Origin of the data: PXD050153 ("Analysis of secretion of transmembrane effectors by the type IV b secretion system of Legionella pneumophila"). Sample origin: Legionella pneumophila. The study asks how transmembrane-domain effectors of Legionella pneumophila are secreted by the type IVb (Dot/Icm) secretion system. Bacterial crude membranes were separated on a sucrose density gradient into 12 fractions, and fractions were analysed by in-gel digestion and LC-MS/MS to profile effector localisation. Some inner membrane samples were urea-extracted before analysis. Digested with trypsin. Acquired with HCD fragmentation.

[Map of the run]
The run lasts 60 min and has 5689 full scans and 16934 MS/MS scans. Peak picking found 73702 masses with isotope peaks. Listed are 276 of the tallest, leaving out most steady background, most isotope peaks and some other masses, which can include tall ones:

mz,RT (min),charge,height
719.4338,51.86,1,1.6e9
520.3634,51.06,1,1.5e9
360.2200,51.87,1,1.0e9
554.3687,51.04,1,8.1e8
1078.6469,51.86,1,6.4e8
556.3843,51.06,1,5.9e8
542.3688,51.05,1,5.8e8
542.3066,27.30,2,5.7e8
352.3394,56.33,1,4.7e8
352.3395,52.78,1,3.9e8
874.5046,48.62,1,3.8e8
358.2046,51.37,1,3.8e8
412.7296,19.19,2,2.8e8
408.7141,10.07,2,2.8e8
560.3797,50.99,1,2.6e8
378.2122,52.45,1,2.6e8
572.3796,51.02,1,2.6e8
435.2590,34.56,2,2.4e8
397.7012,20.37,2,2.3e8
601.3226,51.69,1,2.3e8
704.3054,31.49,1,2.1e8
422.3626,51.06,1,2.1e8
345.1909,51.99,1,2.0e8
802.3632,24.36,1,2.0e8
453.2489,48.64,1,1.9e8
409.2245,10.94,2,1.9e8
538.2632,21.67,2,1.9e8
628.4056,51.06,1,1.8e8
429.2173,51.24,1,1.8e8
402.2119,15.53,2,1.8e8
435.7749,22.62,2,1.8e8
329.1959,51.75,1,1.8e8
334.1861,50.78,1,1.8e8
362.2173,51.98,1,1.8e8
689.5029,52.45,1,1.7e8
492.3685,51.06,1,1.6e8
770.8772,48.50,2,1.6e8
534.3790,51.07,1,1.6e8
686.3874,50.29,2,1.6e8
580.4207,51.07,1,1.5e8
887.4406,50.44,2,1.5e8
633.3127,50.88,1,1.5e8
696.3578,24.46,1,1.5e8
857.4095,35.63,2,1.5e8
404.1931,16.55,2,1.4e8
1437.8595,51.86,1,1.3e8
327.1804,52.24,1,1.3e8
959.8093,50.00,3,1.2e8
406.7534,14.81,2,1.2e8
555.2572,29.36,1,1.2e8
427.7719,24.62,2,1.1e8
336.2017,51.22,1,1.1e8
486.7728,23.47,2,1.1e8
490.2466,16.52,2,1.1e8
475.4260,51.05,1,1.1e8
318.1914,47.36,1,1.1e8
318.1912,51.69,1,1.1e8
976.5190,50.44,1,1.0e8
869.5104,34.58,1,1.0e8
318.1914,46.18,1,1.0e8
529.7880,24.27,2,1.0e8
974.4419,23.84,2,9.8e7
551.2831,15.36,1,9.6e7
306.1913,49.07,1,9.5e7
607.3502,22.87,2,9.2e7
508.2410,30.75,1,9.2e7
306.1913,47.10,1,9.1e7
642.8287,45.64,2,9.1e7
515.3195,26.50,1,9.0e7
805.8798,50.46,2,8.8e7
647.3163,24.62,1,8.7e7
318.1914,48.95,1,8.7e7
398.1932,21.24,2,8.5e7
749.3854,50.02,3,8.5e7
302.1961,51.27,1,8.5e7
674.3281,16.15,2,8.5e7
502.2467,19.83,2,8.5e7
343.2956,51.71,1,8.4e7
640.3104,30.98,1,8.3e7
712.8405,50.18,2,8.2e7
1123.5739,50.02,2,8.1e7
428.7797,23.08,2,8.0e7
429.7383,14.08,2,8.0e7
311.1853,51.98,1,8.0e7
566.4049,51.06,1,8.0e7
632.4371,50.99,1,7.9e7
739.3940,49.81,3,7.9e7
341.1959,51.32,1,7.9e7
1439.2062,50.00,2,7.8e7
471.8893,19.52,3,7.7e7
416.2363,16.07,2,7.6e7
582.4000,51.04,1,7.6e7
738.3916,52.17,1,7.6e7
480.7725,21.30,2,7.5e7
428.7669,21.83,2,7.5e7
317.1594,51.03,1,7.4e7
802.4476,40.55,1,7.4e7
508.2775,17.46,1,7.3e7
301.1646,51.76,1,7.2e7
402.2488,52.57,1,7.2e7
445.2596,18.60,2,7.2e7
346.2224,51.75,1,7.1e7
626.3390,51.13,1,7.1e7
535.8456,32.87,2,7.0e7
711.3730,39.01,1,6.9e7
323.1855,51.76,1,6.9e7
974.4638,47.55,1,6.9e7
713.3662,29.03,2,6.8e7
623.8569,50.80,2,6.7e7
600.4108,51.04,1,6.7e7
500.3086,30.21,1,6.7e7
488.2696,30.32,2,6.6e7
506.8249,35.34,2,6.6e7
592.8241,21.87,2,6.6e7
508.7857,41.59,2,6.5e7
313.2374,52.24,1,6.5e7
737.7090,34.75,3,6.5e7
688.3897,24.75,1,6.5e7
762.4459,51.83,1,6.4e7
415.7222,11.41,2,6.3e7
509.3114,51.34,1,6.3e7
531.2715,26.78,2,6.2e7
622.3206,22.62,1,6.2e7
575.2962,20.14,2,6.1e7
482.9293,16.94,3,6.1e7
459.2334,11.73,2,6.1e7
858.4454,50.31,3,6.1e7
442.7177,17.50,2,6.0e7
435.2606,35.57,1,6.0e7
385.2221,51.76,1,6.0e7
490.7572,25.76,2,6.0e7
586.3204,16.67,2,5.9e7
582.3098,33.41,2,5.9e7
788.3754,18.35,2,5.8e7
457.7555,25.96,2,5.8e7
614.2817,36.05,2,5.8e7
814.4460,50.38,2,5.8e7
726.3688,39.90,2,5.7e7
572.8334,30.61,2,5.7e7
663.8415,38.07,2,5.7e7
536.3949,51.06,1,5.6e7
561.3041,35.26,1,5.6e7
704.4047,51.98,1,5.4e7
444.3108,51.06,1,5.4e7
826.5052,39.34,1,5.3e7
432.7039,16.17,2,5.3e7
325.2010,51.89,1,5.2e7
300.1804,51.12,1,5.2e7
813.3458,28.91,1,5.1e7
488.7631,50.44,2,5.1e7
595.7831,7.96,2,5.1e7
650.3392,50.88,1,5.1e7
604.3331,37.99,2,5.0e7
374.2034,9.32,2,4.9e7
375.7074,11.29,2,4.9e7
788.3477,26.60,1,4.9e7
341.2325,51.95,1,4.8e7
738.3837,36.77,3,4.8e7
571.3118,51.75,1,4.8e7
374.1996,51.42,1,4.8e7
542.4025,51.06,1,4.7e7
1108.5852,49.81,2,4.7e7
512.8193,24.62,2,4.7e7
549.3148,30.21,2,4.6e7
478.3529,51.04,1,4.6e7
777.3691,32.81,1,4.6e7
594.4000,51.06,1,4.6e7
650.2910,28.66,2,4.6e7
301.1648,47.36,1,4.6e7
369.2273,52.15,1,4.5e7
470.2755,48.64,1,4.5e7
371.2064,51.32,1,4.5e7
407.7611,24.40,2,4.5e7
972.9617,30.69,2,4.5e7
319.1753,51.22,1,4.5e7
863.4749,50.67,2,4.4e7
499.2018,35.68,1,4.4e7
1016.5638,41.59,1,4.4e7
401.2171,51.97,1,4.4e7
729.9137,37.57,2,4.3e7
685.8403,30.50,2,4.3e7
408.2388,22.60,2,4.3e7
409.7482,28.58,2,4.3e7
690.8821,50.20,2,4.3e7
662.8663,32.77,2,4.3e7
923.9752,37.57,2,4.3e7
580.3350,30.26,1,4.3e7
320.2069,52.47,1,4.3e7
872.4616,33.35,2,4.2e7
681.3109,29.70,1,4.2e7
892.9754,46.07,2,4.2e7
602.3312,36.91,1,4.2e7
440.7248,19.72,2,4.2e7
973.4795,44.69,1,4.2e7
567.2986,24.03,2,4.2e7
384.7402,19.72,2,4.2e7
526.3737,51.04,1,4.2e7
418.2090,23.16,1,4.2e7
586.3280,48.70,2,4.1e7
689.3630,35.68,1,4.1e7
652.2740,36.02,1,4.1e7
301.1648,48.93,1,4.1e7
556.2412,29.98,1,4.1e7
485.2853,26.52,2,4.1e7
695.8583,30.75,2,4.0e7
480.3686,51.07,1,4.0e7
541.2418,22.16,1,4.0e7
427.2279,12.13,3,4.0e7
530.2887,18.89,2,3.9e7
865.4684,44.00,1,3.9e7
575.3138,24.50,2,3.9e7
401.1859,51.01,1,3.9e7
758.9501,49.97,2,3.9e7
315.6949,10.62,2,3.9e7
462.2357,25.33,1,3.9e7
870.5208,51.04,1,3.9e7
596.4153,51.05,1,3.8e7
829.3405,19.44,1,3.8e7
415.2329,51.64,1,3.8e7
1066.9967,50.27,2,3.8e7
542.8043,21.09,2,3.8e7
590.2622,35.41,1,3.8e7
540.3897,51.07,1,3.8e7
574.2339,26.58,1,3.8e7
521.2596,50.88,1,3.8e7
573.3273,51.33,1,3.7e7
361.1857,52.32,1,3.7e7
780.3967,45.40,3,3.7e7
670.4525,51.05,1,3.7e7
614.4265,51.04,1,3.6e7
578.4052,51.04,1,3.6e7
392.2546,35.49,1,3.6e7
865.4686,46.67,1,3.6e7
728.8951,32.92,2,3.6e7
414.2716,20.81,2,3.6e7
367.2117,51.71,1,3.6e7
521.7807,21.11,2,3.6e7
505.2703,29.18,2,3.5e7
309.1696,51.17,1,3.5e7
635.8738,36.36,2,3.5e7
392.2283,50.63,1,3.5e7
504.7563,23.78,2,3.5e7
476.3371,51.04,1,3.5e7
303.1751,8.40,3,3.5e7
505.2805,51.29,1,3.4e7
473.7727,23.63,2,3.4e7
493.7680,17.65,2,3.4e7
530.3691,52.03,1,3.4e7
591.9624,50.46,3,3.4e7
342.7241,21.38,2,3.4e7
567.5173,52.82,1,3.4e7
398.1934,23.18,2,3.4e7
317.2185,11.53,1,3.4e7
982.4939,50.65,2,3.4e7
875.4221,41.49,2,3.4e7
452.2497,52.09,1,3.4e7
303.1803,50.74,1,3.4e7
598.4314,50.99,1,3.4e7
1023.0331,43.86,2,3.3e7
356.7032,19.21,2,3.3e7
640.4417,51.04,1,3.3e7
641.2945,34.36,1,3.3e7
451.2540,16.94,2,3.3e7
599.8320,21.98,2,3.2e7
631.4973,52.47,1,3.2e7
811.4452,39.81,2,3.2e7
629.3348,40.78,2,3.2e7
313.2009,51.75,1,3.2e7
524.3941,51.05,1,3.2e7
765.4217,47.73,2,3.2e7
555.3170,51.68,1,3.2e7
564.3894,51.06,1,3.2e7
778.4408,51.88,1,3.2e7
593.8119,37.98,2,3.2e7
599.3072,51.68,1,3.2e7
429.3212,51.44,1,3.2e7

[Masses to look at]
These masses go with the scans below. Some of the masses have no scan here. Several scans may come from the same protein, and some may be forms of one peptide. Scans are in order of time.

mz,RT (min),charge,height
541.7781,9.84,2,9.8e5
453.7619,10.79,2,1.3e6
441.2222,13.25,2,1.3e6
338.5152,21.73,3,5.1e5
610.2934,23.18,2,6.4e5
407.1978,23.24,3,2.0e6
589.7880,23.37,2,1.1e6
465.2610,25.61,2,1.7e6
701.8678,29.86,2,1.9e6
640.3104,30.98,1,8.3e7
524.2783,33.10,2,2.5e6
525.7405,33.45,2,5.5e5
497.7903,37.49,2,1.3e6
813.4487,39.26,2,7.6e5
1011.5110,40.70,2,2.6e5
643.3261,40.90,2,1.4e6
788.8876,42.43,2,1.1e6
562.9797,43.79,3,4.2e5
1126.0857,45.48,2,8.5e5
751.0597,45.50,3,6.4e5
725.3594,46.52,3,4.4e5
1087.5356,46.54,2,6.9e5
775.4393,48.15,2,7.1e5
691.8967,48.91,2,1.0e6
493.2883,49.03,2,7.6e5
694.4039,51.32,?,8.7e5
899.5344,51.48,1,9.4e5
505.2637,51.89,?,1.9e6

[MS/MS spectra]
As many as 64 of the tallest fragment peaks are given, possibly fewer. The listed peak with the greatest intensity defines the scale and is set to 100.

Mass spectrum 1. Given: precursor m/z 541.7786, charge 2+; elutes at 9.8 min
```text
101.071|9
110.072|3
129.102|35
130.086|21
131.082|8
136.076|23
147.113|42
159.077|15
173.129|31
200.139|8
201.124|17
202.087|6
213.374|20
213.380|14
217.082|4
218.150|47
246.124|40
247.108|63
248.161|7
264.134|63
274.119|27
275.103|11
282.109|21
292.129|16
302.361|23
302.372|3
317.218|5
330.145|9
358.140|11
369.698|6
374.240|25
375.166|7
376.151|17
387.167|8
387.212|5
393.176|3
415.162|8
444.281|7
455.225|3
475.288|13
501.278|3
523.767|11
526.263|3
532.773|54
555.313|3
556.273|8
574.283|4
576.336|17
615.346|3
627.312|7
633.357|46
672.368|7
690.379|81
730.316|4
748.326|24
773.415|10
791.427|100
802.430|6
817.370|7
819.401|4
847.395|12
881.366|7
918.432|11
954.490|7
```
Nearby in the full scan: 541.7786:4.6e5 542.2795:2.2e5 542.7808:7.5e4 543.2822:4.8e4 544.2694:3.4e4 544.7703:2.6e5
Ranked matches:
1. QYTGGTTGVAK - 99%
Protein: Long-chain-fatty-acid--CoA ligase (JBK99_01930, A0AAN5Q1R4)
Peak identities: y1 = 147.113, y2 = 218.150, y3 = 317.218, y4 = 374.240, y5 = 475.288, y6 = 576.336, y7 = 633.357, y8 = 690.379, y9 = 791.427, y10 = 954.490, b2 = 292.129, b3 = 393.176, y1-18 = 129.102, y1-17 = 130.086, y2-18 = 200.139, y2-17 = 201.124, y7-18 = 615.346, y8-18 = 672.368, y9-18 = 773.415, y9-18^2 = 387.212, b2-18 = 274.119, b2-17 = 275.103, b3-18 = 375.166, b3-17 = 376.151, b8-18 = 748.326, b9-18 = 847.395, b10-18 = 918.432, a1 = 101.071, a2 = 264.134, precursor-18^2 = 532.773, internal TG-28 = 131.082, internal TG = 159.077, imm. Y = 136.076

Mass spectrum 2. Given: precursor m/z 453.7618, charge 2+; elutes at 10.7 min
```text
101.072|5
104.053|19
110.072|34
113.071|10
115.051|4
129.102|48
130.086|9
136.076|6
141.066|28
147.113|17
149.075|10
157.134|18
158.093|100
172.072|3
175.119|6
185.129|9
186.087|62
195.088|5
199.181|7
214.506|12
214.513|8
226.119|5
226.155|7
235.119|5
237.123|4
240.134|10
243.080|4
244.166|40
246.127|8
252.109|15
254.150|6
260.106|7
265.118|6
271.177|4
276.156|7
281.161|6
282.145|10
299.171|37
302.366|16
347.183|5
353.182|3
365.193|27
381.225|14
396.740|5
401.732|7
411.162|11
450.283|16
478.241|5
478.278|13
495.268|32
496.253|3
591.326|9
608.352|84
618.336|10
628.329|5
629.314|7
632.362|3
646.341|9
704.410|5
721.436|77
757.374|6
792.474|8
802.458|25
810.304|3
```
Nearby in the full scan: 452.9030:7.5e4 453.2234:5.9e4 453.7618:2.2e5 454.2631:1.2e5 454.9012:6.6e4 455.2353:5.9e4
Ranked matches:
1. NALLNHPK - 99%
Protein: Long-chain-fatty-acid--CoA ligase (JBK99_01930, A0AAN5Q1R4)
Peak identities: y1 = 147.113, y2 = 244.166, y3 = 381.225, y4 = 495.268, y5 = 608.352, y6 = 721.436, y7 = 792.474, y7^2 = 396.740, b2 = 186.087, b3 = 299.171, y1-18 = 129.102, y1-17 = 130.086, y2-18 = 226.155, y4-17 = 478.241, y5-17 = 591.326, y6-17 = 704.410, b3-18 = 281.161, b3-17 = 282.145, a2 = 158.093, a3 = 271.177, internal AL-28 = 157.134, internal AL = 185.129, internal HP = 235.119, internal NH = 252.109, internal LNH = 365.193, internal LLNH = 478.278, imm. H = 110.072

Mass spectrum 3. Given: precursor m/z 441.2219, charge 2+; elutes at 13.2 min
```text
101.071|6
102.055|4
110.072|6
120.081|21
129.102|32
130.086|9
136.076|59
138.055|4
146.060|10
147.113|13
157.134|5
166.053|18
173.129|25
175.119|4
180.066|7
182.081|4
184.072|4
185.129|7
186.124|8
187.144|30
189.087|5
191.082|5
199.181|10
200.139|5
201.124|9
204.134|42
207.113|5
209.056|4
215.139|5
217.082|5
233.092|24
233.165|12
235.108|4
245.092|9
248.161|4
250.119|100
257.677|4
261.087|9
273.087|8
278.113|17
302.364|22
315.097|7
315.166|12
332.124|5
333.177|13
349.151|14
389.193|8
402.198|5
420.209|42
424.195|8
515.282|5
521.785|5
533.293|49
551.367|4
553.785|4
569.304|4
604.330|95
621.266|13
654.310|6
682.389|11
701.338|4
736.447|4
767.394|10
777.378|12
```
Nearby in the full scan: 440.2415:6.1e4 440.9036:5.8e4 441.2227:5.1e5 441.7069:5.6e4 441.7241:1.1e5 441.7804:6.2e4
Ranked matches:
1. NYALSEGK - 99%
Protein: Long-chain-fatty-acid--CoA ligase (JBK99_01930, A0AAN5Q1R4)
Peak identities: y1 = 147.113, y2 = 204.134, y3 = 333.177, y4 = 420.209, y5 = 533.293, y6 = 604.330, y7 = 767.394, b2 = 278.113, b3 = 349.151, y1-18 = 129.102, y1-17 = 130.086, y2-18 = 186.124, y3-18 = 315.166, y4-18 = 402.198, y5-18 = 515.282, b2-17 = 261.087, b3-17 = 332.124, a2 = 250.119, internal AL-28 = 157.134, internal LS-28 = 173.129, internal AL = 185.129, internal SE-28 = 189.087, internal LS = 201.124, internal YA-28 = 207.113, internal SE = 217.082, internal YA = 235.108, imm. E = 102.055, imm. Y = 136.076

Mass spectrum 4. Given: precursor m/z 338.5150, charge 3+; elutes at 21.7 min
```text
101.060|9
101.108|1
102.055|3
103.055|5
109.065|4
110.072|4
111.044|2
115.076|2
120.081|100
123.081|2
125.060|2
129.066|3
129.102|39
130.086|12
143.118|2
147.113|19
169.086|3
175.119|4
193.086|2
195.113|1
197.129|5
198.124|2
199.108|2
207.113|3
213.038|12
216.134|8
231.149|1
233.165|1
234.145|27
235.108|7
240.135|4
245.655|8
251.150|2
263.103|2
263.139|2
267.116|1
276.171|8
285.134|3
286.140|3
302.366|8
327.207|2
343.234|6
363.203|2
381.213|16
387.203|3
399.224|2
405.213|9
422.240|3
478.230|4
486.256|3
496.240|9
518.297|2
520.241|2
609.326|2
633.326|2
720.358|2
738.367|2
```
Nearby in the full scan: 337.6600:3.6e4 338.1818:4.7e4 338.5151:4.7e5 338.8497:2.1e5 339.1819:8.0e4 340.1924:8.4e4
Ranked matches:
1. FKEIDFSK - 99%
Protein: Long-chain-fatty-acid--CoA ligase (JBK99_01930, A0AAN5Q1R4)
Peak identities: y1 = 147.113, y2 = 234.145, y3 = 381.213, y4 = 496.240, y5 = 609.326, y6 = 738.367, b2 = 276.171, b3 = 405.213, b4 = 518.297, b5 = 633.326, y1-18 = 129.102, y1-17 = 130.086, y2-18 = 216.134, y3-18 = 363.203, y4-18 = 478.230, y6-18 = 720.358, b3-18 = 387.203, internal FS-28 = 207.113, internal FS = 235.108, internal DF = 263.103, internal KEID = 486.256, imm. K = 101.108, imm. E = 102.055, imm. F = 120.081

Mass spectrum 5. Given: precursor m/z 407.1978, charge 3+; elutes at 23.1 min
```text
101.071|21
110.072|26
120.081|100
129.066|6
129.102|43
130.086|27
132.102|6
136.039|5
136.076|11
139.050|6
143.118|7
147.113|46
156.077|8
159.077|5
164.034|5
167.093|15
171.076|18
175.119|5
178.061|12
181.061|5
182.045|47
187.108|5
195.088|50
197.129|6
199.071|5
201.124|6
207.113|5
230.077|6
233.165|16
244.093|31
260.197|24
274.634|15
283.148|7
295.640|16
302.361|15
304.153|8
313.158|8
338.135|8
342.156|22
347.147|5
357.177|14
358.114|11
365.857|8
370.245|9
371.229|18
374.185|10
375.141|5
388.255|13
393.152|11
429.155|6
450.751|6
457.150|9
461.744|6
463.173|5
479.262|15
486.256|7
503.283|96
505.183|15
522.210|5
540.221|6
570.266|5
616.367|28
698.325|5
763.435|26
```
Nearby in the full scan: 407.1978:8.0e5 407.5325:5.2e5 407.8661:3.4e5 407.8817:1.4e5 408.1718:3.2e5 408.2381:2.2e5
Ranked matches:
1. DM[+15.9949]GHFIDQIK - 99%
Protein: Long-chain-fatty-acid--CoA ligase (JBK99_01930, A0AAN5Q1R4)
Peak identities: y1 = 147.113, y2 = 260.197, y3 = 388.255, y4 = 503.283, y5 = 616.367, y6 = 763.435, y7^2 = 450.751, y8^2 = 479.262, b4 = 457.150, y1-18 = 129.102, y1-17 = 130.086, y3-18 = 370.245, y3-17 = 371.229, y4-17 = 486.256, b2-64 = 199.071, b4-64 = 393.152, b5-64 = 540.221, a4 = 429.155, internal GH-28 = 167.093, internal GH = 195.088, internal DQ = 244.093, internal GHF = 342.156, internal IDQ = 357.177, imm. Q = 101.071, imm. H = 110.072, imm. F = 120.081

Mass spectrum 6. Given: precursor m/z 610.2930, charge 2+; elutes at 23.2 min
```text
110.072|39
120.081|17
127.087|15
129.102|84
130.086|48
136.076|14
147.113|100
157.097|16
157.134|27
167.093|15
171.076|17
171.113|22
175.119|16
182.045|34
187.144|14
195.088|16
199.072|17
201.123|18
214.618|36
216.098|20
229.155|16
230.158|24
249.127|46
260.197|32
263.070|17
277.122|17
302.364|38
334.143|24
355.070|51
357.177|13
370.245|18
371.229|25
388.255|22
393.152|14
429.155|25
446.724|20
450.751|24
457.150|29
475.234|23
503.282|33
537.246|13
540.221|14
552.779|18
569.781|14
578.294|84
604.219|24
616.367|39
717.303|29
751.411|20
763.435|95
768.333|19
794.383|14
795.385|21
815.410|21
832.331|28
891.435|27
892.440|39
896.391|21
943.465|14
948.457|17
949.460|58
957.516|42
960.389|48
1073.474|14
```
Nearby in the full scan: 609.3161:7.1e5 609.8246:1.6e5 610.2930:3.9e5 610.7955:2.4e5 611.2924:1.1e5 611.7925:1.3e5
Same neutral mass as scan 5, in a different charge state and at about the same time. Recurring here: that scan's b4, y1, y2, y3, y4, y5, y6 and y7^2.
Ranked matches:
1. DM[+15.9949]GHFIDQIK - 99%
Protein: Long-chain-fatty-acid--CoA ligase (JBK99_01930, A0AAN5Q1R4)
Peak identities: y1 = 147.113, y2 = 260.197, y3 = 388.255, y4 = 503.282, y5 = 616.367, y6 = 763.435, y7^2 = 450.751, y8 = 957.516, y9^2 = 552.779, b2 = 263.070, b4 = 457.150, b5 = 604.219, b6 = 717.303, b7 = 832.331, b8 = 960.389, b9 = 1073.474, y1-18 = 129.102, y1-17 = 130.086, y3-18 = 370.245, y3-17 = 371.229, b2-64 = 199.072, b4-64 = 393.152, b5-64 = 540.221, b7-64 = 768.333, b8-64 = 896.391, a4 = 429.155, precursor-64^2 = 578.294, internal GH-28 = 167.093, internal GH = 195.088, internal IDQ = 357.177, imm. H = 110.072, imm. F = 120.081

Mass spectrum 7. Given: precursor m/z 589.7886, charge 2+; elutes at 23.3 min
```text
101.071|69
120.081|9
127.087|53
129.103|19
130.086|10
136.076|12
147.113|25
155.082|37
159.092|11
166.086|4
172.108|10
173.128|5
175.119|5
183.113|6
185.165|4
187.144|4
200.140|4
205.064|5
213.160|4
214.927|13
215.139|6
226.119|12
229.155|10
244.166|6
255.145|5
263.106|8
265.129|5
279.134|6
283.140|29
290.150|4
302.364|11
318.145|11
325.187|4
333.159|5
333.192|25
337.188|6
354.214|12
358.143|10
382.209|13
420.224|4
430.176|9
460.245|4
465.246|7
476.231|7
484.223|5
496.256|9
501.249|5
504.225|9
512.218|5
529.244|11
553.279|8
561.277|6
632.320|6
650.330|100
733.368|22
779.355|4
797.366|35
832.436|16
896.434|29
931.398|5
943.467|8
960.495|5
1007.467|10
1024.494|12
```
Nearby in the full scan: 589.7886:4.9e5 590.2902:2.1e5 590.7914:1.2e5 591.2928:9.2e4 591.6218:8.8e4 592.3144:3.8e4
Ranked matches:
1. GPQVM[+15.9949]PGYWK - 99%
Protein: Long-chain-fatty-acid--CoA ligase (JBK99_01930, A0AAN5Q1R4)
Peak identities: y1 = 147.113, y2 = 333.192, y3 = 496.256, y4 = 553.279, y5 = 650.330, y6 = 797.366, y7 = 896.434, y8 = 1024.494, y9^2 = 561.277, b2 = 155.082, b3 = 283.140, b4 = 382.209, b5 = 529.244, y1-18 = 129.103, y1-17 = 130.086, y6-64 = 733.368, y7-64 = 832.436, y8-64 = 960.495, y8-17 = 1007.467, b3-18 = 265.129, b5-64 = 465.246, b5-17 = 512.218, a2 = 127.087, a3 = 255.145, a4 = 354.214, a5 = 501.249, internal PQ = 226.119, internal PGY = 318.145, internal PQV = 325.187, internal PGYW = 504.225, imm. Q = 101.071, imm. Y = 136.076, imm. W = 159.092

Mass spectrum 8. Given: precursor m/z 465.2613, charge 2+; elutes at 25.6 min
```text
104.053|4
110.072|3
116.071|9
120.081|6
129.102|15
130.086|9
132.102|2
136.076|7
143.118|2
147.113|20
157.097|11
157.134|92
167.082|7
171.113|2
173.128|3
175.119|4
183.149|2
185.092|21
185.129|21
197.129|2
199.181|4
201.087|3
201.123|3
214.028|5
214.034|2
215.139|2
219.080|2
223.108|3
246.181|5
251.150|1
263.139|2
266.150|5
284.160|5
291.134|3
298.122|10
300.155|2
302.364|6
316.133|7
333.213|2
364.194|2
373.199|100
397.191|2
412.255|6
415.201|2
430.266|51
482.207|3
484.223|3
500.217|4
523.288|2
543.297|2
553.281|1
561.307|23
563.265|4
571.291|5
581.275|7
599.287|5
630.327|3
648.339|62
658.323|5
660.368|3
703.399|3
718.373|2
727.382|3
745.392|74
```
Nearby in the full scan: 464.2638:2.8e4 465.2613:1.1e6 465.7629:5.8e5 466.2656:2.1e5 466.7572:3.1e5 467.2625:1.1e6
Ranked matches:
1. ALPSMPSVK - 99%
Protein: Long-chain-fatty-acid--CoA ligase (JBK99_01930, A0AAN5Q1R4)
Peak identities: y1 = 147.113, y2 = 246.181, y3 = 333.213, y4 = 430.266, y5 = 561.307, y6 = 648.339, y7 = 745.392, y7^2 = 373.199, b2 = 185.129, y1-18 = 129.102, y1-17 = 130.086, y4-18 = 412.255, y5-18 = 543.297, y6-18 = 630.327, y7-18 = 727.382, y7-18^2 = 364.194, a2 = 157.134, internal PS-28 = 157.097, internal PS-18 = 167.082, internal PS = 185.092, internal SM = 219.080, internal PSV-18 = 266.150, internal PSV = 284.160, internal PSM-18 = 298.122, internal PSM = 316.133, internal MPSV = 415.201, internal PSMPS = 500.217, internal PSMPSV = 599.287, imm. M = 104.053

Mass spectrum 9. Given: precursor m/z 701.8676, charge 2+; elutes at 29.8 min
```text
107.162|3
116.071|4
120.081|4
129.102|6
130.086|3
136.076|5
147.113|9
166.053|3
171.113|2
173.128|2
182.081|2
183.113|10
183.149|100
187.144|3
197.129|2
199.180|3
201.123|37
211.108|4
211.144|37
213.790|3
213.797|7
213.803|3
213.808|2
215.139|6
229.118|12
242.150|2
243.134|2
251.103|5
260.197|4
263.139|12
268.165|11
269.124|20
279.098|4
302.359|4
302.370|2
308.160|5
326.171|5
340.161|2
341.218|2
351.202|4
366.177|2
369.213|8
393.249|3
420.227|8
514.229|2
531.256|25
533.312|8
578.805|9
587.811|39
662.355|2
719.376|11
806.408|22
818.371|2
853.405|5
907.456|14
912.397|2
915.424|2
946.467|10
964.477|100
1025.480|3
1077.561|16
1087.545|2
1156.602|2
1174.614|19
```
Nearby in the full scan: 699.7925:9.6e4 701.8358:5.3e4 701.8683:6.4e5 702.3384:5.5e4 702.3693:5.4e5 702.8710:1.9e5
Ranked matches:
1. EVPIGTSGELC[+57.0215]IK - 99%
Protein: Long-chain-fatty-acid--CoA ligase (JBK99_01930, A0AAN5Q1R4)
Peak identities: y1 = 147.113, y2 = 260.197, y3 = 420.227, y4 = 533.312, y5 = 662.355, y6 = 719.376, y7 = 806.408, y8 = 907.456, y9 = 964.477, y10 = 1077.561, y11 = 1174.614, y11^2 = 587.811, b2 = 229.118, b3 = 326.171, y1-18 = 129.102, y1-17 = 130.086, y9-18 = 946.467, y11-18 = 1156.602, y11-18^2 = 578.805, b2-18 = 211.108, b3-18 = 308.160, a2 = 201.123, internal IG = 171.113, internal PI-28 = 183.149, internal VP = 197.129, internal PI = 211.144, internal EL-28 = 215.139, internal EL = 243.134, internal PIG = 268.165, internal PIGT = 369.213

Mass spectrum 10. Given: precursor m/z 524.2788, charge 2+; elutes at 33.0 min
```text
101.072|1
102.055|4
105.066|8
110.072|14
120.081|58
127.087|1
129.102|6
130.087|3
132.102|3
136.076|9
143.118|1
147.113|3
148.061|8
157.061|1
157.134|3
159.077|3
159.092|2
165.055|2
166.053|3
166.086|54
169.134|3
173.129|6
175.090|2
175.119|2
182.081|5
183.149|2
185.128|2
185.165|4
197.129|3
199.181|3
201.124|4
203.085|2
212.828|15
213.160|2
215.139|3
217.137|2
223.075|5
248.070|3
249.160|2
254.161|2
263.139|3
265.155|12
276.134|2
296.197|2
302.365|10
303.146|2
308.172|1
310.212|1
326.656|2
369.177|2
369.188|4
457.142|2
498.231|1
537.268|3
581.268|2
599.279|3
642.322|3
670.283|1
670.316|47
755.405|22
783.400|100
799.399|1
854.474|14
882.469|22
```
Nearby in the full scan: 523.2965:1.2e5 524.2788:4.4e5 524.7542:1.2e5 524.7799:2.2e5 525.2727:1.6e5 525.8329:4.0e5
Ranked matches:
1. RPDETALVF - 99%
Protein: Long-chain-fatty-acid--CoA ligase (JBK99_01930, A0AAN5Q1R4)
Peak identities: y1 = 166.086, y2 = 265.155, b2 = 254.161, b3 = 369.188, b4 = 498.231, b5 = 599.279, b6 = 670.316, b7 = 783.400, b8 = 882.469, b5-18 = 581.268, b6-18^2 = 326.656, a6 = 642.322, a7 = 755.405, a8 = 854.474, internal AL-28 = 157.134, internal AL = 185.128, internal LV-28 = 185.165, internal LV = 213.160, imm. E = 102.055, imm. F = 120.081

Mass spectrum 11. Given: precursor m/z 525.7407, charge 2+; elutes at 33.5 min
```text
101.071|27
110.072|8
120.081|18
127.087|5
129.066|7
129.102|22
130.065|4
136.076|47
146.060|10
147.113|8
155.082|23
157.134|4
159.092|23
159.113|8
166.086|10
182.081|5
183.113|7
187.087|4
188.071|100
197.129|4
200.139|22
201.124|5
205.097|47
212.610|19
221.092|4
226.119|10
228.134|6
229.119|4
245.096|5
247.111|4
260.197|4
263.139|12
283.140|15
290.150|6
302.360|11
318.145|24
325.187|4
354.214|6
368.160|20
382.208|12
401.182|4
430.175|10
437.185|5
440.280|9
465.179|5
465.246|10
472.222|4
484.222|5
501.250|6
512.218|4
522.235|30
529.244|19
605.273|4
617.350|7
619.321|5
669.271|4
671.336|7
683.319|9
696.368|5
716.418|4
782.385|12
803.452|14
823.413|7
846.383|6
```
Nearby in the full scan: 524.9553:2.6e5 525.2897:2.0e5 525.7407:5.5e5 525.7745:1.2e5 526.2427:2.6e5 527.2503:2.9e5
Against scan 7, the neutral mass is about 128.10 Da lighter. The peaks in common include scan 7's b2, b3, b4 and b5. Shifted by that mass: scan 7's y2 to 205.097 (y1 here), y3 to 368.160 (y2 here), y5 to 522.235 (y4 here), y6 to 669.271 (y5 here).
Ranked matches:
1. GPQVM[+15.9949]PGYW - 99%
Protein: Long-chain-fatty-acid--CoA ligase (JBK99_01930, A0AAN5Q1R4)
Peak identities: y1 = 205.097, y2 = 368.160, y4 = 522.235, y5 = 669.271, b2 = 155.082, b3 = 283.140, b4 = 382.208, b5 = 529.244, b7 = 683.319, b8 = 846.383, y1-18 = 187.087, y5-64 = 605.273, b5-64 = 465.246, b5-17 = 512.218, b7-64 = 619.321, b8-64 = 782.385, a2 = 127.087, a4 = 354.214, a5 = 501.250, internal PGY = 318.145, internal PQV = 325.187, internal VM[+15.9949]PG = 401.182, internal M[+15.9949]PGY = 465.179, internal PQVM[+15.9949] = 472.222, imm. Q = 101.071, imm. Y = 136.076, imm. W = 159.092

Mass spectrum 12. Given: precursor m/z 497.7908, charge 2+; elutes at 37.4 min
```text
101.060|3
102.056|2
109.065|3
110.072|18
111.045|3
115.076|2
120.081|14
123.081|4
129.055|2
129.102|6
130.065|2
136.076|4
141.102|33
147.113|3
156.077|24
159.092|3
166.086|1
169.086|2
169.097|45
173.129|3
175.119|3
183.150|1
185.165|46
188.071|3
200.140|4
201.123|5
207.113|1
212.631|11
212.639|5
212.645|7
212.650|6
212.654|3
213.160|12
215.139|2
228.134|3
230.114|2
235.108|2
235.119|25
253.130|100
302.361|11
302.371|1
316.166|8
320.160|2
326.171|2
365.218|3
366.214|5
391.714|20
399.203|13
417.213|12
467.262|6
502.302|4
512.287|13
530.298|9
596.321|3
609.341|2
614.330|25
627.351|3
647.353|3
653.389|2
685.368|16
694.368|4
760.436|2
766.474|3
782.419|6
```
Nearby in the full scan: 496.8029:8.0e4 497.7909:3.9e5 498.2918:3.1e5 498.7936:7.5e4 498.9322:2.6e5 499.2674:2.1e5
Ranked matches:
1. LVPAFTIPH - 99%
Protein: Long-chain-fatty-acid--CoA ligase (JBK99_01930, A0AAN5Q1R4)
Peak identities: y1 = 156.077, y2 = 253.130, y3 = 366.214, y4 = 467.262, y5 = 614.330, y6 = 685.368, y7 = 782.419, y7^2 = 391.714, b2 = 213.160, y2-18 = 235.119, y5-18 = 596.321, a2 = 185.165, internal PA-28 = 141.102, internal PA = 169.097, internal TI = 215.139, internal PAF = 316.166, internal AFT = 320.160, internal PAFT = 417.213, internal PAFTI = 530.298, internal PAFTIP = 627.351, imm. H = 110.072, imm. F = 120.081

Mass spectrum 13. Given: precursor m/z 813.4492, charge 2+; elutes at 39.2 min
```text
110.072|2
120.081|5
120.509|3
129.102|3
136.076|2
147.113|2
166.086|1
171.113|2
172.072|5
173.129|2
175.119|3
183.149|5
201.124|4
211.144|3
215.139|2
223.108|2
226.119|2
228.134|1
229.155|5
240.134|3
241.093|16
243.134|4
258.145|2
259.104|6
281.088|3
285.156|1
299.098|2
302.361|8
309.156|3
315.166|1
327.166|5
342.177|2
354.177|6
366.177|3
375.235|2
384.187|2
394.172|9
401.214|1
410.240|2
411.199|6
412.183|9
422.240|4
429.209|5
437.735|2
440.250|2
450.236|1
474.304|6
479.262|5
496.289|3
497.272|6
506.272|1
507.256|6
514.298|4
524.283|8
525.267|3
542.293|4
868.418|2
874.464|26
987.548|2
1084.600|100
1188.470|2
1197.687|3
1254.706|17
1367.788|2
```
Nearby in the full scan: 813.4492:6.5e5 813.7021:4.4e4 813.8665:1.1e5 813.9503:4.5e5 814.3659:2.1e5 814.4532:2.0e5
Ranked matches:
1. NGSIGLPLPSTDVSIR - 99%
Protein: Long-chain-fatty-acid--CoA ligase (JBK99_01930, A0AAN5Q1R4)
Peak identities: y1 = 175.119, y3 = 375.235, y4 = 474.304, y8 = 874.464, y8^2 = 437.735, y9 = 987.548, y10 = 1084.600, y11 = 1197.687, y12 = 1254.706, y13 = 1367.788, b2 = 172.072, b3 = 259.104, b5 = 429.209, b6 = 542.293, b3-18 = 241.093, b4-18 = 354.177, b5-18 = 411.199, b5-17 = 412.183, b6-18 = 524.283, b6-17 = 525.267, a5 = 401.214, a6 = 514.298, internal IG = 171.113, internal SI-28 = 173.129, internal LP-28 = 183.149, internal SI = 201.124, internal LP = 211.144, internal GSI-18 = 240.134, internal GSI = 258.145, internal GSIG = 315.166

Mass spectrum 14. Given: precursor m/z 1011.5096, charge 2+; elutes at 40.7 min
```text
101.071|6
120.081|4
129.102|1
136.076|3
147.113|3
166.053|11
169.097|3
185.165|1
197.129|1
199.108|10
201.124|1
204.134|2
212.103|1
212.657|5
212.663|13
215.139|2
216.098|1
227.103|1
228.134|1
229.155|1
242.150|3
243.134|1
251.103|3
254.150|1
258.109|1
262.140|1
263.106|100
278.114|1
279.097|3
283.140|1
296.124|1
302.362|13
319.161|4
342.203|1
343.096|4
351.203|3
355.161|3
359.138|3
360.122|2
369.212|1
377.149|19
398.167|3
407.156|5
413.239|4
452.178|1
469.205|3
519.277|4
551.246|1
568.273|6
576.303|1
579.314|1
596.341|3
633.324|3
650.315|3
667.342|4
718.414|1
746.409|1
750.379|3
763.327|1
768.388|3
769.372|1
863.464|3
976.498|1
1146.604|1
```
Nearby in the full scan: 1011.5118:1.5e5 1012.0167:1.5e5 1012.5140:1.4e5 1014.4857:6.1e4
Ranked matches:
1. VLEAYGLTETSPAVTINPM[+15.9949] - 99%
Protein: Long-chain-fatty-acid--CoA ligase (JBK99_01930, A0AAN5Q1R4)
Peak identities: y1 = 166.053, y2 = 263.106, y3 = 377.149, b3 = 342.203, b4 = 413.239, b5 = 576.303, b6 = 633.324, b7 = 746.409, b9 = 976.498, y2-64 = 199.108, y3-18 = 359.138, y3-17 = 360.122, a2 = 185.165, a7 = 718.414, internal PA = 169.097, internal LT-18 = 197.129, internal VT = 201.124, internal NP = 212.103, internal LT = 215.139, internal IN = 228.134, internal LE = 243.134, internal PAVT = 369.212, internal PAVTIN = 596.341, imm. Y = 136.076

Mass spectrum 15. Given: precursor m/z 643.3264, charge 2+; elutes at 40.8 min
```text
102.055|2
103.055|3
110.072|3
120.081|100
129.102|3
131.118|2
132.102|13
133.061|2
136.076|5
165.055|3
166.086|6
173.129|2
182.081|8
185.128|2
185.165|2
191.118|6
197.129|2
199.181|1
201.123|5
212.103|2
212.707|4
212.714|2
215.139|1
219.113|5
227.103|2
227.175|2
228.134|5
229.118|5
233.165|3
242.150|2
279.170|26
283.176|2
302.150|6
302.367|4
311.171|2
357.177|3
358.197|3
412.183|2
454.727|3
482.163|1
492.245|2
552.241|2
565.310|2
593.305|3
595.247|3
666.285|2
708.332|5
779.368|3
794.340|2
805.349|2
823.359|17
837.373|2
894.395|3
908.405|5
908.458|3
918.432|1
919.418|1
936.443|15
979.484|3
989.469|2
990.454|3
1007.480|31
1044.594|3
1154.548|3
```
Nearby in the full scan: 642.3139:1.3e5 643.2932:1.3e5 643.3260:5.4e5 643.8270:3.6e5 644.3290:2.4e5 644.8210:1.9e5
Ranked matches:
1. VELNHDDIAFL - 99%
Protein: Long-chain-fatty-acid--CoA ligase (JBK99_01930, A0AAN5Q1R4)
Peak identities: y1 = 132.102, y2 = 279.170, b2 = 229.118, b5 = 593.305, b6 = 708.332, b7 = 823.359, b7^2 = 412.183, b8 = 936.443, b9 = 1007.480, b10 = 1154.548, b7-18 = 805.349, b8-18 = 918.432, b8-17 = 919.418, b9-18 = 989.469, b9-17 = 990.454, a2 = 201.123, a5 = 565.310, a9 = 979.484, internal IA = 185.128, internal AF-28 = 191.118, internal AF = 219.113, internal LN = 228.134, internal ELN = 357.177, internal NHDD = 482.163, imm. E = 102.055, imm. H = 110.072, imm. F = 120.081

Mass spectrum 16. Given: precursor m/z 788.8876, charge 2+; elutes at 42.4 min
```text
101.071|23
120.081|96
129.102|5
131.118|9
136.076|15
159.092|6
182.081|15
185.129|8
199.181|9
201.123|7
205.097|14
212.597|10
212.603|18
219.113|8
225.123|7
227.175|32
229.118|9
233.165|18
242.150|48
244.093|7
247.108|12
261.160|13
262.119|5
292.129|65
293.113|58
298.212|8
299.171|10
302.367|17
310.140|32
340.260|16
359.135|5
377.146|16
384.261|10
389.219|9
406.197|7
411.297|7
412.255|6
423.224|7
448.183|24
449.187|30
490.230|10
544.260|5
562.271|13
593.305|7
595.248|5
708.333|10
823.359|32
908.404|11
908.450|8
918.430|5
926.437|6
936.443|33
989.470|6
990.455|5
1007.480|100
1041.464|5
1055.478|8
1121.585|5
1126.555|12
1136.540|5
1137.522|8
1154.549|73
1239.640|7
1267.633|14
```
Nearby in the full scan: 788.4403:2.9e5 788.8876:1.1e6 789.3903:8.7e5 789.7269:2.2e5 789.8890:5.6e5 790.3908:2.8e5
Against scan 15, this peptide measures about 291.12 Da heavier. Shared peaks include scan 15's b2, b5, b6, b7, b8, b9 and b10. Moved by the same mass: that scan's y1 to 423.224 (y3 here).
Ranked matches:
1. VELNHDDIAFLQY - 99%
Protein: Long-chain-fatty-acid--CoA ligase (JBK99_01930, A0AAN5Q1R4)
Peak identities: y1 = 182.081, y2 = 310.140, y3 = 423.224, b2 = 229.118, b5 = 593.305, b6 = 708.333, b7 = 823.359, b8 = 936.443, b9 = 1007.480, b10 = 1154.549, b11 = 1267.633, y2-18 = 292.129, y2-17 = 293.113, y3-17 = 406.197, b8-18 = 918.430, b9-18 = 989.470, b9-17 = 990.455, b10-18 = 1136.540, b10-17 = 1137.522, a2 = 201.123, a8 = 908.450, a10 = 1126.555, a11 = 1239.640, internal IA = 185.129, internal AF = 219.113, internal FL-28 = 233.165, internal LQ = 242.150, internal FL = 261.160, internal FLQ = 389.219, imm. Q = 101.071, imm. F = 120.081, imm. Y = 136.076

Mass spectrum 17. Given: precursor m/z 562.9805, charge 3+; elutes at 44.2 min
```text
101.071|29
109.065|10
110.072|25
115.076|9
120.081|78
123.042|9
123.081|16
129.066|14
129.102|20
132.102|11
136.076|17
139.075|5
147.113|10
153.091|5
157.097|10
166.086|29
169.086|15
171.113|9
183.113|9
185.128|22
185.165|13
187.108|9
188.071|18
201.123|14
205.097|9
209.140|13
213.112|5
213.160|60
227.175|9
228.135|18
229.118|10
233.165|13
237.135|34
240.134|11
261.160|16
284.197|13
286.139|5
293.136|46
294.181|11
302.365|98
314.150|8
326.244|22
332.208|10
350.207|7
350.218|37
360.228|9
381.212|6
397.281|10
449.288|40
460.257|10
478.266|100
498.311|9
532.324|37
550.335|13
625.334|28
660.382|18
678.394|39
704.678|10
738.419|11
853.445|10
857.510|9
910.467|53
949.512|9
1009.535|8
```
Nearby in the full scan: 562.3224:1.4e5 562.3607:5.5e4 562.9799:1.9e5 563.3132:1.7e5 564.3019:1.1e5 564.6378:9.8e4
Ranked matches:
1. HVIVTQVGDLFPSFK - 99%
Protein: Long-chain-fatty-acid--CoA ligase (JBK99_01930, A0AAN5Q1R4)
Peak identities: y1 = 147.113, y2 = 294.181, y3 = 381.212, y4 = 478.266, y5 = 625.334, y6 = 738.419, y7 = 853.445, y8 = 910.467, y9 = 1009.535, b2 = 237.135, b3 = 350.218, b4 = 449.288, b5 = 550.335, b6 = 678.394, b9 = 949.512, y1-18 = 129.102, y4-18 = 460.257, b3-18 = 332.208, b5-18 = 532.324, b6-18 = 660.382, a2 = 209.140, internal VG = 157.097, internal VT-18 = 183.113, internal VI-28 = 185.165, internal VT = 201.123, internal VI = 213.160, internal QV = 228.135, internal DL = 229.118, internal LF-28 = 233.165, internal LF = 261.160, internal GDL = 286.139, imm. Q = 101.071, imm. H = 110.072, imm. F = 120.081

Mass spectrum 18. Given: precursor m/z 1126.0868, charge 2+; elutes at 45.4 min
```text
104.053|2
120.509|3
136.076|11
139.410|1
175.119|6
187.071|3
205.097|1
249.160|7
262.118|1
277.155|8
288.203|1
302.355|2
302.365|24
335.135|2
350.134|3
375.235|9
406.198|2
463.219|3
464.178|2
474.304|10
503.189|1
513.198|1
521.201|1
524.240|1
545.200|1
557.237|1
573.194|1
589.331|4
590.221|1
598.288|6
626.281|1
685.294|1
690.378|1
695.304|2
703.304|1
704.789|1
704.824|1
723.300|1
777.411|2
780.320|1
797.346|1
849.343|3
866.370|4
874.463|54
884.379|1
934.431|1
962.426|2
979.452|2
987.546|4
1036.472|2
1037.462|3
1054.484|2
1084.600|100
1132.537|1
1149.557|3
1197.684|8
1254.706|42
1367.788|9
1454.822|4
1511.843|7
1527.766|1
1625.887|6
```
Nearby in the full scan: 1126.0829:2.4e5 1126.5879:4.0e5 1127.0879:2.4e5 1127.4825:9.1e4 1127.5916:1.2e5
Against scan 13, this peptide measures about 625.28 Da heavier. Shared peaks include scan 13's y3, y4, y8, y9, y10, y11, y12 and y13. Moved by the same mass: scan 13's b2 to 797.346 (b7 here), b3 to 884.379 (b8 here), b5 to 1054.484 (b10 here).
Ranked matches:
1. YLEGYNGSIGLPLPSTDVSIR - 99%
Protein: Long-chain-fatty-acid--CoA ligase (JBK99_01930, A0AAN5Q1R4)
Peak identities: y1 = 175.119, y2 = 288.203, y3 = 375.235, y4 = 474.304, y5 = 589.331, y6 = 690.378, y7 = 777.411, y8 = 874.463, y9 = 987.546, y10 = 1084.600, y11 = 1197.684, y12 = 1254.706, y13 = 1367.788, y14 = 1454.822, y15 = 1511.843, y16 = 1625.887, b2 = 277.155, b3 = 406.198, b4 = 463.219, b5 = 626.281, b7 = 797.346, b8 = 884.379, b10 = 1054.484, b6-17 = 723.300, b7-17 = 780.320, b8-18 = 866.370, b9-18 = 979.452, b10-18 = 1036.472, b10-17 = 1037.462, b11-18 = 1149.557, a2 = 249.160, a5 = 598.288, internal EG = 187.071, internal GYN = 335.135, internal EGY = 350.134, internal EGYN = 464.178, imm. Y = 136.076

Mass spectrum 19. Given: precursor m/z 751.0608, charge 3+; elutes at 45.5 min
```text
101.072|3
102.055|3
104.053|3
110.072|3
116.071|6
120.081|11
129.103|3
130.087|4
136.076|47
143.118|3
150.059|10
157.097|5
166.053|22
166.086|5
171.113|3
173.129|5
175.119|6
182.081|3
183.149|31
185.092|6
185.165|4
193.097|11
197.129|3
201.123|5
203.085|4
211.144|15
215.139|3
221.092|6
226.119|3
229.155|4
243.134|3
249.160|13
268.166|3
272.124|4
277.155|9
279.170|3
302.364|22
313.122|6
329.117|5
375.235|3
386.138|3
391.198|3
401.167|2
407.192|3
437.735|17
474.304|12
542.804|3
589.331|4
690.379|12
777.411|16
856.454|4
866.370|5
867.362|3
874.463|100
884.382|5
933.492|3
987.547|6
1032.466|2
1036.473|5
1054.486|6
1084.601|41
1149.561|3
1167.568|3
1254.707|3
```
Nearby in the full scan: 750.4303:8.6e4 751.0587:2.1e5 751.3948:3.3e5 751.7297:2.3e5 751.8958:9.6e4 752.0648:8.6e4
The same neutral mass as scan 18, at another charge and at about the same time. Shared peaks include scan 18's y4, y5, y6, y7, y8, y9, y10 and y12.
Ranked matches:
1. YLEGYNGSIGLPLPSTDVSIR - 99%
Protein: Long-chain-fatty-acid--CoA ligase (JBK99_01930, A0AAN5Q1R4)
Peak identities: y1 = 175.119, y3 = 375.235, y4 = 474.304, y5 = 589.331, y6 = 690.379, y7 = 777.411, y8 = 874.463, y8^2 = 437.735, y9 = 987.547, y10 = 1084.601, y10^2 = 542.804, y12 = 1254.707, b2 = 277.155, b8 = 884.382, b10 = 1054.486, b11 = 1167.568, y8-18 = 856.454, b8-18 = 866.370, b10-18 = 1036.473, b11-18 = 1149.561, a2 = 249.160, internal IG-28 = 143.118, internal PS-28 = 157.097, internal IG = 171.113, internal SI-28 = 173.129, internal LP-28 = 183.149, internal PS = 185.092, internal GY-28 = 193.097, internal SI = 201.123, internal LP = 211.144, internal LE-28 = 215.139, internal GY = 221.092, internal LE = 243.134, internal GLP = 268.166, internal PSTD = 401.167, imm. E = 102.055, imm. Y = 136.076

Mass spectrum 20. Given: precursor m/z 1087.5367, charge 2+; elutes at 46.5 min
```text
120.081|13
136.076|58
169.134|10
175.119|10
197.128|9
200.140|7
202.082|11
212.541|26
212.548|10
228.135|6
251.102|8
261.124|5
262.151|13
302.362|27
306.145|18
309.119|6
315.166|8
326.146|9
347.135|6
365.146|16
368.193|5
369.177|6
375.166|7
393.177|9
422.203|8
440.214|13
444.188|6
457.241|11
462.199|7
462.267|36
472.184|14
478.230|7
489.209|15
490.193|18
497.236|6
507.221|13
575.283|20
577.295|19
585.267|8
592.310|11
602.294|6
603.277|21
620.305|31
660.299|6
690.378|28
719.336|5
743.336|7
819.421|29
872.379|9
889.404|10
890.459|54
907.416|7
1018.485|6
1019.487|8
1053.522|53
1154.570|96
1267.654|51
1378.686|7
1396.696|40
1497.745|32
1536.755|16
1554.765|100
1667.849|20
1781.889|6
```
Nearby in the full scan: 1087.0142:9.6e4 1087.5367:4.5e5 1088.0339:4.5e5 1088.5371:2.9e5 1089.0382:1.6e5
Ranked matches:
1. AAYSNLGTEITYAELDSLSR - 99%
Protein: Long-chain-fatty-acid--CoA ligase (JBK99_01930, A0AAN5Q1R4)
Peak identities: y1 = 175.119, y2 = 262.151, y4 = 462.267, y5 = 577.295, y6 = 690.378, y7 = 819.421, y8 = 890.459, y9 = 1053.522, y10 = 1154.570, y11 = 1267.654, y12 = 1396.696, y13 = 1497.745, y14 = 1554.765, y15 = 1667.849, y16 = 1781.889, b3 = 306.145, b4 = 393.177, b5 = 507.221, b6 = 620.305, b9 = 907.416, y12-18 = 1378.686, y14-18 = 1536.755, b4-18 = 375.166, b5-18 = 489.209, b5-17 = 490.193, b6-18 = 602.294, b6-17 = 603.277, b7-17 = 660.299, b9-18 = 889.404, a6 = 592.310, internal NL-28 = 200.140, internal SN = 202.082, internal NL = 228.135, internal YS = 251.102, internal SNL = 315.166, internal YSN-18 = 347.135, internal YSN = 365.146, internal YSNL = 478.230, imm. Y = 136.076

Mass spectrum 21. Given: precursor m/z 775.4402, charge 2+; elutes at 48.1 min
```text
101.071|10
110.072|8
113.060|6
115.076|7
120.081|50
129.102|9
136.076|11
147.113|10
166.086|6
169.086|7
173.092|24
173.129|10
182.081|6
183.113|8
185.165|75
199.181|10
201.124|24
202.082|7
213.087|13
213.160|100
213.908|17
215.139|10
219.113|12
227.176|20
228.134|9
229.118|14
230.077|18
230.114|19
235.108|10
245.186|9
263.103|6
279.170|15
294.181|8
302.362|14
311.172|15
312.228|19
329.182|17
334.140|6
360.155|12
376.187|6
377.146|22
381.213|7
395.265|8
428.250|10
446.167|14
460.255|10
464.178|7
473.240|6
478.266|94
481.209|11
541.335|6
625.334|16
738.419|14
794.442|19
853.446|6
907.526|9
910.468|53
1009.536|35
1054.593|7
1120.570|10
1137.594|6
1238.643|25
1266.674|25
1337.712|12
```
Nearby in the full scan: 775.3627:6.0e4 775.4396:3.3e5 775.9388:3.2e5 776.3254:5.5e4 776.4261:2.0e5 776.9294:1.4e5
Compared with scan 17, this peptide measures about 137.05 Da lighter. The peaks in common include that scan's y2, y3, y4, y5, y6, y7, y8 and y9. Moved by the same mass: that scan's b3 to 213.160 (b2 here), b4 to 312.228 (b3 here), b6 to 541.335 (b5 here).
Ranked matches:
1. VIVTQVGDLFPSFK - 90%
Protein: Long-chain-fatty-acid--CoA ligase (JBK99_01930, A0AAN5Q1R4)
Peak identities: y1 = 147.113, y2 = 294.181, y3 = 381.213, y4 = 478.266, y5 = 625.334, y6 = 738.419, y7 = 853.446, y8 = 910.468, y9 = 1009.536, y10 = 1137.594, y11 = 1238.643, y12 = 1337.712, b2 = 213.160, b3 = 312.228, b5 = 541.335, y1-18 = 129.102, y4-18 = 460.255, y10-17 = 1120.570, b4-18 = 395.265, b8-18 = 794.442, b9-18 = 907.526, b10-18 = 1054.593, a2 = 185.165, internal VT-28 = 173.129, internal VT-18 = 183.113, internal VT = 201.124, internal QV = 228.134, internal DL = 229.118, internal TQ = 230.114, internal SF = 235.108, internal VTQ-18 = 311.172, internal VTQ = 329.182, internal DLF = 376.187, internal VTQV = 428.250, internal DLFP = 473.240, imm. Q = 101.071, imm. F = 120.081

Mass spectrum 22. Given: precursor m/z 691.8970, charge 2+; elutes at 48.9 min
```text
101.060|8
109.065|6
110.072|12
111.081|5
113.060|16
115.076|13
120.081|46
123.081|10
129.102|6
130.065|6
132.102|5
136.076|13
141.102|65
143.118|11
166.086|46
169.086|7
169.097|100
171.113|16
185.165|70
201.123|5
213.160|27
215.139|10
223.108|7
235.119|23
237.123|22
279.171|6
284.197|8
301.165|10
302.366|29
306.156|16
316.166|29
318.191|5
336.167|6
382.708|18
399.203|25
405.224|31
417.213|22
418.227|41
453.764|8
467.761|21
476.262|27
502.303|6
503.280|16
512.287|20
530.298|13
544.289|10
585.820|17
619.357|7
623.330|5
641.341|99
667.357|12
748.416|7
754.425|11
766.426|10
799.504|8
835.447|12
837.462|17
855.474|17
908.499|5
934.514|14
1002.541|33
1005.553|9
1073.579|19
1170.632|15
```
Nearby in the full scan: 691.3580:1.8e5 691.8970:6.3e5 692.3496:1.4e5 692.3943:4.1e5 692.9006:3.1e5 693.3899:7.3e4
Compared with scan 12, the neutral mass is about 388.21 Da heavier. The peaks in common include that scan's b2. Shifted by that mass: that scan's y1 to 544.289 (y5 here), y2 to 641.341 (y6 here), y3 to 754.425 (y7 here), y4 to 855.474 (y8 here), y5 to 1002.541 (y9 here).
Ranked matches:
1. LVPAFTIPHAVAF - 99%
Protein: Long-chain-fatty-acid--CoA ligase (JBK99_01930, A0AAN5Q1R4)
Peak identities: y1 = 166.086, y2 = 237.123, y5 = 544.289, y6 = 641.341, y7 = 754.425, y8 = 855.474, y9 = 1002.541, y10 = 1073.579, y11 = 1170.632, y11^2 = 585.820, b2 = 213.160, y8-18 = 837.462, a2 = 185.165, internal PHA = 306.156, internal PAF = 316.166, internal PHAV = 405.224, internal PAFT = 417.213, internal PHAVA = 476.262, internal PAFTI = 530.298, imm. H = 110.072, imm. F = 120.081

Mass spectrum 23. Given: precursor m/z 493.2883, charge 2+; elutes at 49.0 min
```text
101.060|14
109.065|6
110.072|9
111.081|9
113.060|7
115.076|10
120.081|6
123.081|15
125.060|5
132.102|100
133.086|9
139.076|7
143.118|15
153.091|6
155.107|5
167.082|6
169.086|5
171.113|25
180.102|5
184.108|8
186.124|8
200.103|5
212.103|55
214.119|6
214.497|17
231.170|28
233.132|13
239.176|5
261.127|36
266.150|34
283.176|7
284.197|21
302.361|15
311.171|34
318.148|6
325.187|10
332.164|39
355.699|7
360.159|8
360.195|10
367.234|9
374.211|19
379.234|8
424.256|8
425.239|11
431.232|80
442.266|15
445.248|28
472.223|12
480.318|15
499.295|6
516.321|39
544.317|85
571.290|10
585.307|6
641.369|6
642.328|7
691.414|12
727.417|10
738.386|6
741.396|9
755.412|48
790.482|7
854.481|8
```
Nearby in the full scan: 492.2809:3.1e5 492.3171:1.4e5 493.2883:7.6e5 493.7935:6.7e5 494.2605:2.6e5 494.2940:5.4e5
Ranked matches:
1. VAIM[+15.9949]LPNVL - 90%
Protein: Long-chain-fatty-acid--CoA ligase (JBK99_01930, A0AAN5Q1R4)
Peak identities: y1 = 132.102, y2 = 231.170, y4 = 442.266, b2 = 171.113, b3 = 284.197, b4 = 431.232, b5 = 544.317, b6 = 641.369, b7 = 755.412, b8 = 854.481, y4-18 = 424.256, y4-17 = 425.239, b4-64 = 367.234, b5-64 = 480.318, b7-64 = 691.414, b7-17 = 738.386, b8-64 = 790.482, a2 = 143.118, a5 = 516.321, a7 = 727.417, internal PN-28 = 184.108, internal NV-28 = 186.124, internal PN = 212.103, internal NV = 214.119, internal IM[+15.9949]-28 = 233.132, internal IM[+15.9949] = 261.127, internal PNV = 311.171, internal LPN = 325.187, internal AIM[+15.9949] = 332.164, internal IM[+15.9949]L = 374.211, internal AIM[+15.9949]L = 445.248, internal M[+15.9949]LPN = 472.223

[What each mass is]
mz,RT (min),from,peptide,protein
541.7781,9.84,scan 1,QYTGGTTGVAK,Long-chain-fatty-acid--CoA ligase (A0AAN5Q1R4)
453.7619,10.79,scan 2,NALLNHPK,Long-chain-fatty-acid--CoA ligase (A0AAN5Q1R4)
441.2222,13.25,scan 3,NYALSEGK,Long-chain-fatty-acid--CoA ligase (A0AAN5Q1R4)
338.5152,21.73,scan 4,FKEIDFSK,Long-chain-fatty-acid--CoA ligase (A0AAN5Q1R4)
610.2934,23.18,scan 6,DM[+15.9949]GHFIDQIK,Long-chain-fatty-acid--CoA ligase (A0AAN5Q1R4)
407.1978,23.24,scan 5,DM[+15.9949]GHFIDQIK,Long-chain-fatty-acid--CoA ligase (A0AAN5Q1R4)
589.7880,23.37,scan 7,GPQVM[+15.9949]PGYWK,Long-chain-fatty-acid--CoA ligase (A0AAN5Q1R4)
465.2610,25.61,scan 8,ALPSMPSVK,Long-chain-fatty-acid--CoA ligase (A0AAN5Q1R4)
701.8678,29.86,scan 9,EVPIGTSGELC[+57.0215]IK,Long-chain-fatty-acid--CoA ligase (A0AAN5Q1R4)
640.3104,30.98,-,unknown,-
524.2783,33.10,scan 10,RPDETALVF,Long-chain-fatty-acid--CoA ligase (A0AAN5Q1R4)
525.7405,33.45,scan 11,GPQVM[+15.9949]PGYW,Long-chain-fatty-acid--CoA ligase (A0AAN5Q1R4)
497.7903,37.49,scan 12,LVPAFTIPH,Long-chain-fatty-acid--CoA ligase (A0AAN5Q1R4)
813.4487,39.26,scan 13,NGSIGLPLPSTDVSIR,Long-chain-fatty-acid--CoA ligase (A0AAN5Q1R4)
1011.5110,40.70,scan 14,VLEAYGLTETSPAVTINPM[+15.9949],Long-chain-fatty-acid--CoA ligase (A0AAN5Q1R4)
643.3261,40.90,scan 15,VELNHDDIAFL,Long-chain-fatty-acid--CoA ligase (A0AAN5Q1R4)
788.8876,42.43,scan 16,VELNHDDIAFLQY,Long-chain-fatty-acid--CoA ligase (A0AAN5Q1R4)
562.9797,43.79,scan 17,HVIVTQVGDLFPSFK,Long-chain-fatty-acid--CoA ligase (A0AAN5Q1R4)
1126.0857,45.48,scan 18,YLEGYNGSIGLPLPSTDVSIR,Long-chain-fatty-acid--CoA ligase (A0AAN5Q1R4)
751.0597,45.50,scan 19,YLEGYNGSIGLPLPSTDVSIR,Long-chain-fatty-acid--CoA ligase (A0AAN5Q1R4)
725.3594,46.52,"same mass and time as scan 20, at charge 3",AAYSNLGTEITYAELDSLSR,Long-chain-fatty-acid--CoA ligase (A0AAN5Q1R4)
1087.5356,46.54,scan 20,AAYSNLGTEITYAELDSLSR,Long-chain-fatty-acid--CoA ligase (A0AAN5Q1R4)
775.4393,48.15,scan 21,VIVTQVGDLFPSFK,Long-chain-fatty-acid--CoA ligase (A0AAN5Q1R4)
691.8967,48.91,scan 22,LVPAFTIPHAVAF,Long-chain-fatty-acid--CoA ligase (A0AAN5Q1R4)
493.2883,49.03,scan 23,VAIM[+15.9949]LPNVL,Long-chain-fatty-acid--CoA ligase (A0AAN5Q1R4)
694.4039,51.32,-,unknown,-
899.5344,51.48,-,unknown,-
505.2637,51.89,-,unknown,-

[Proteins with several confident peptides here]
- Scans 1, 2, 3, 4, 5, 6, 7, 8, 9, 10, 11, 12, 13, 14, 15, 16, 17, 18, 19, 20, 21, 22 and 23: 21 peptides of Long-chain-fatty-acid--CoA ligase (JBK99_01930, A0AAN5Q1R4). These scans cover residues 40-59, 76-84, 137-160, 174-194, 201-222, 287-296, 311-326, 353-392 and 398-429 of its 569 residues.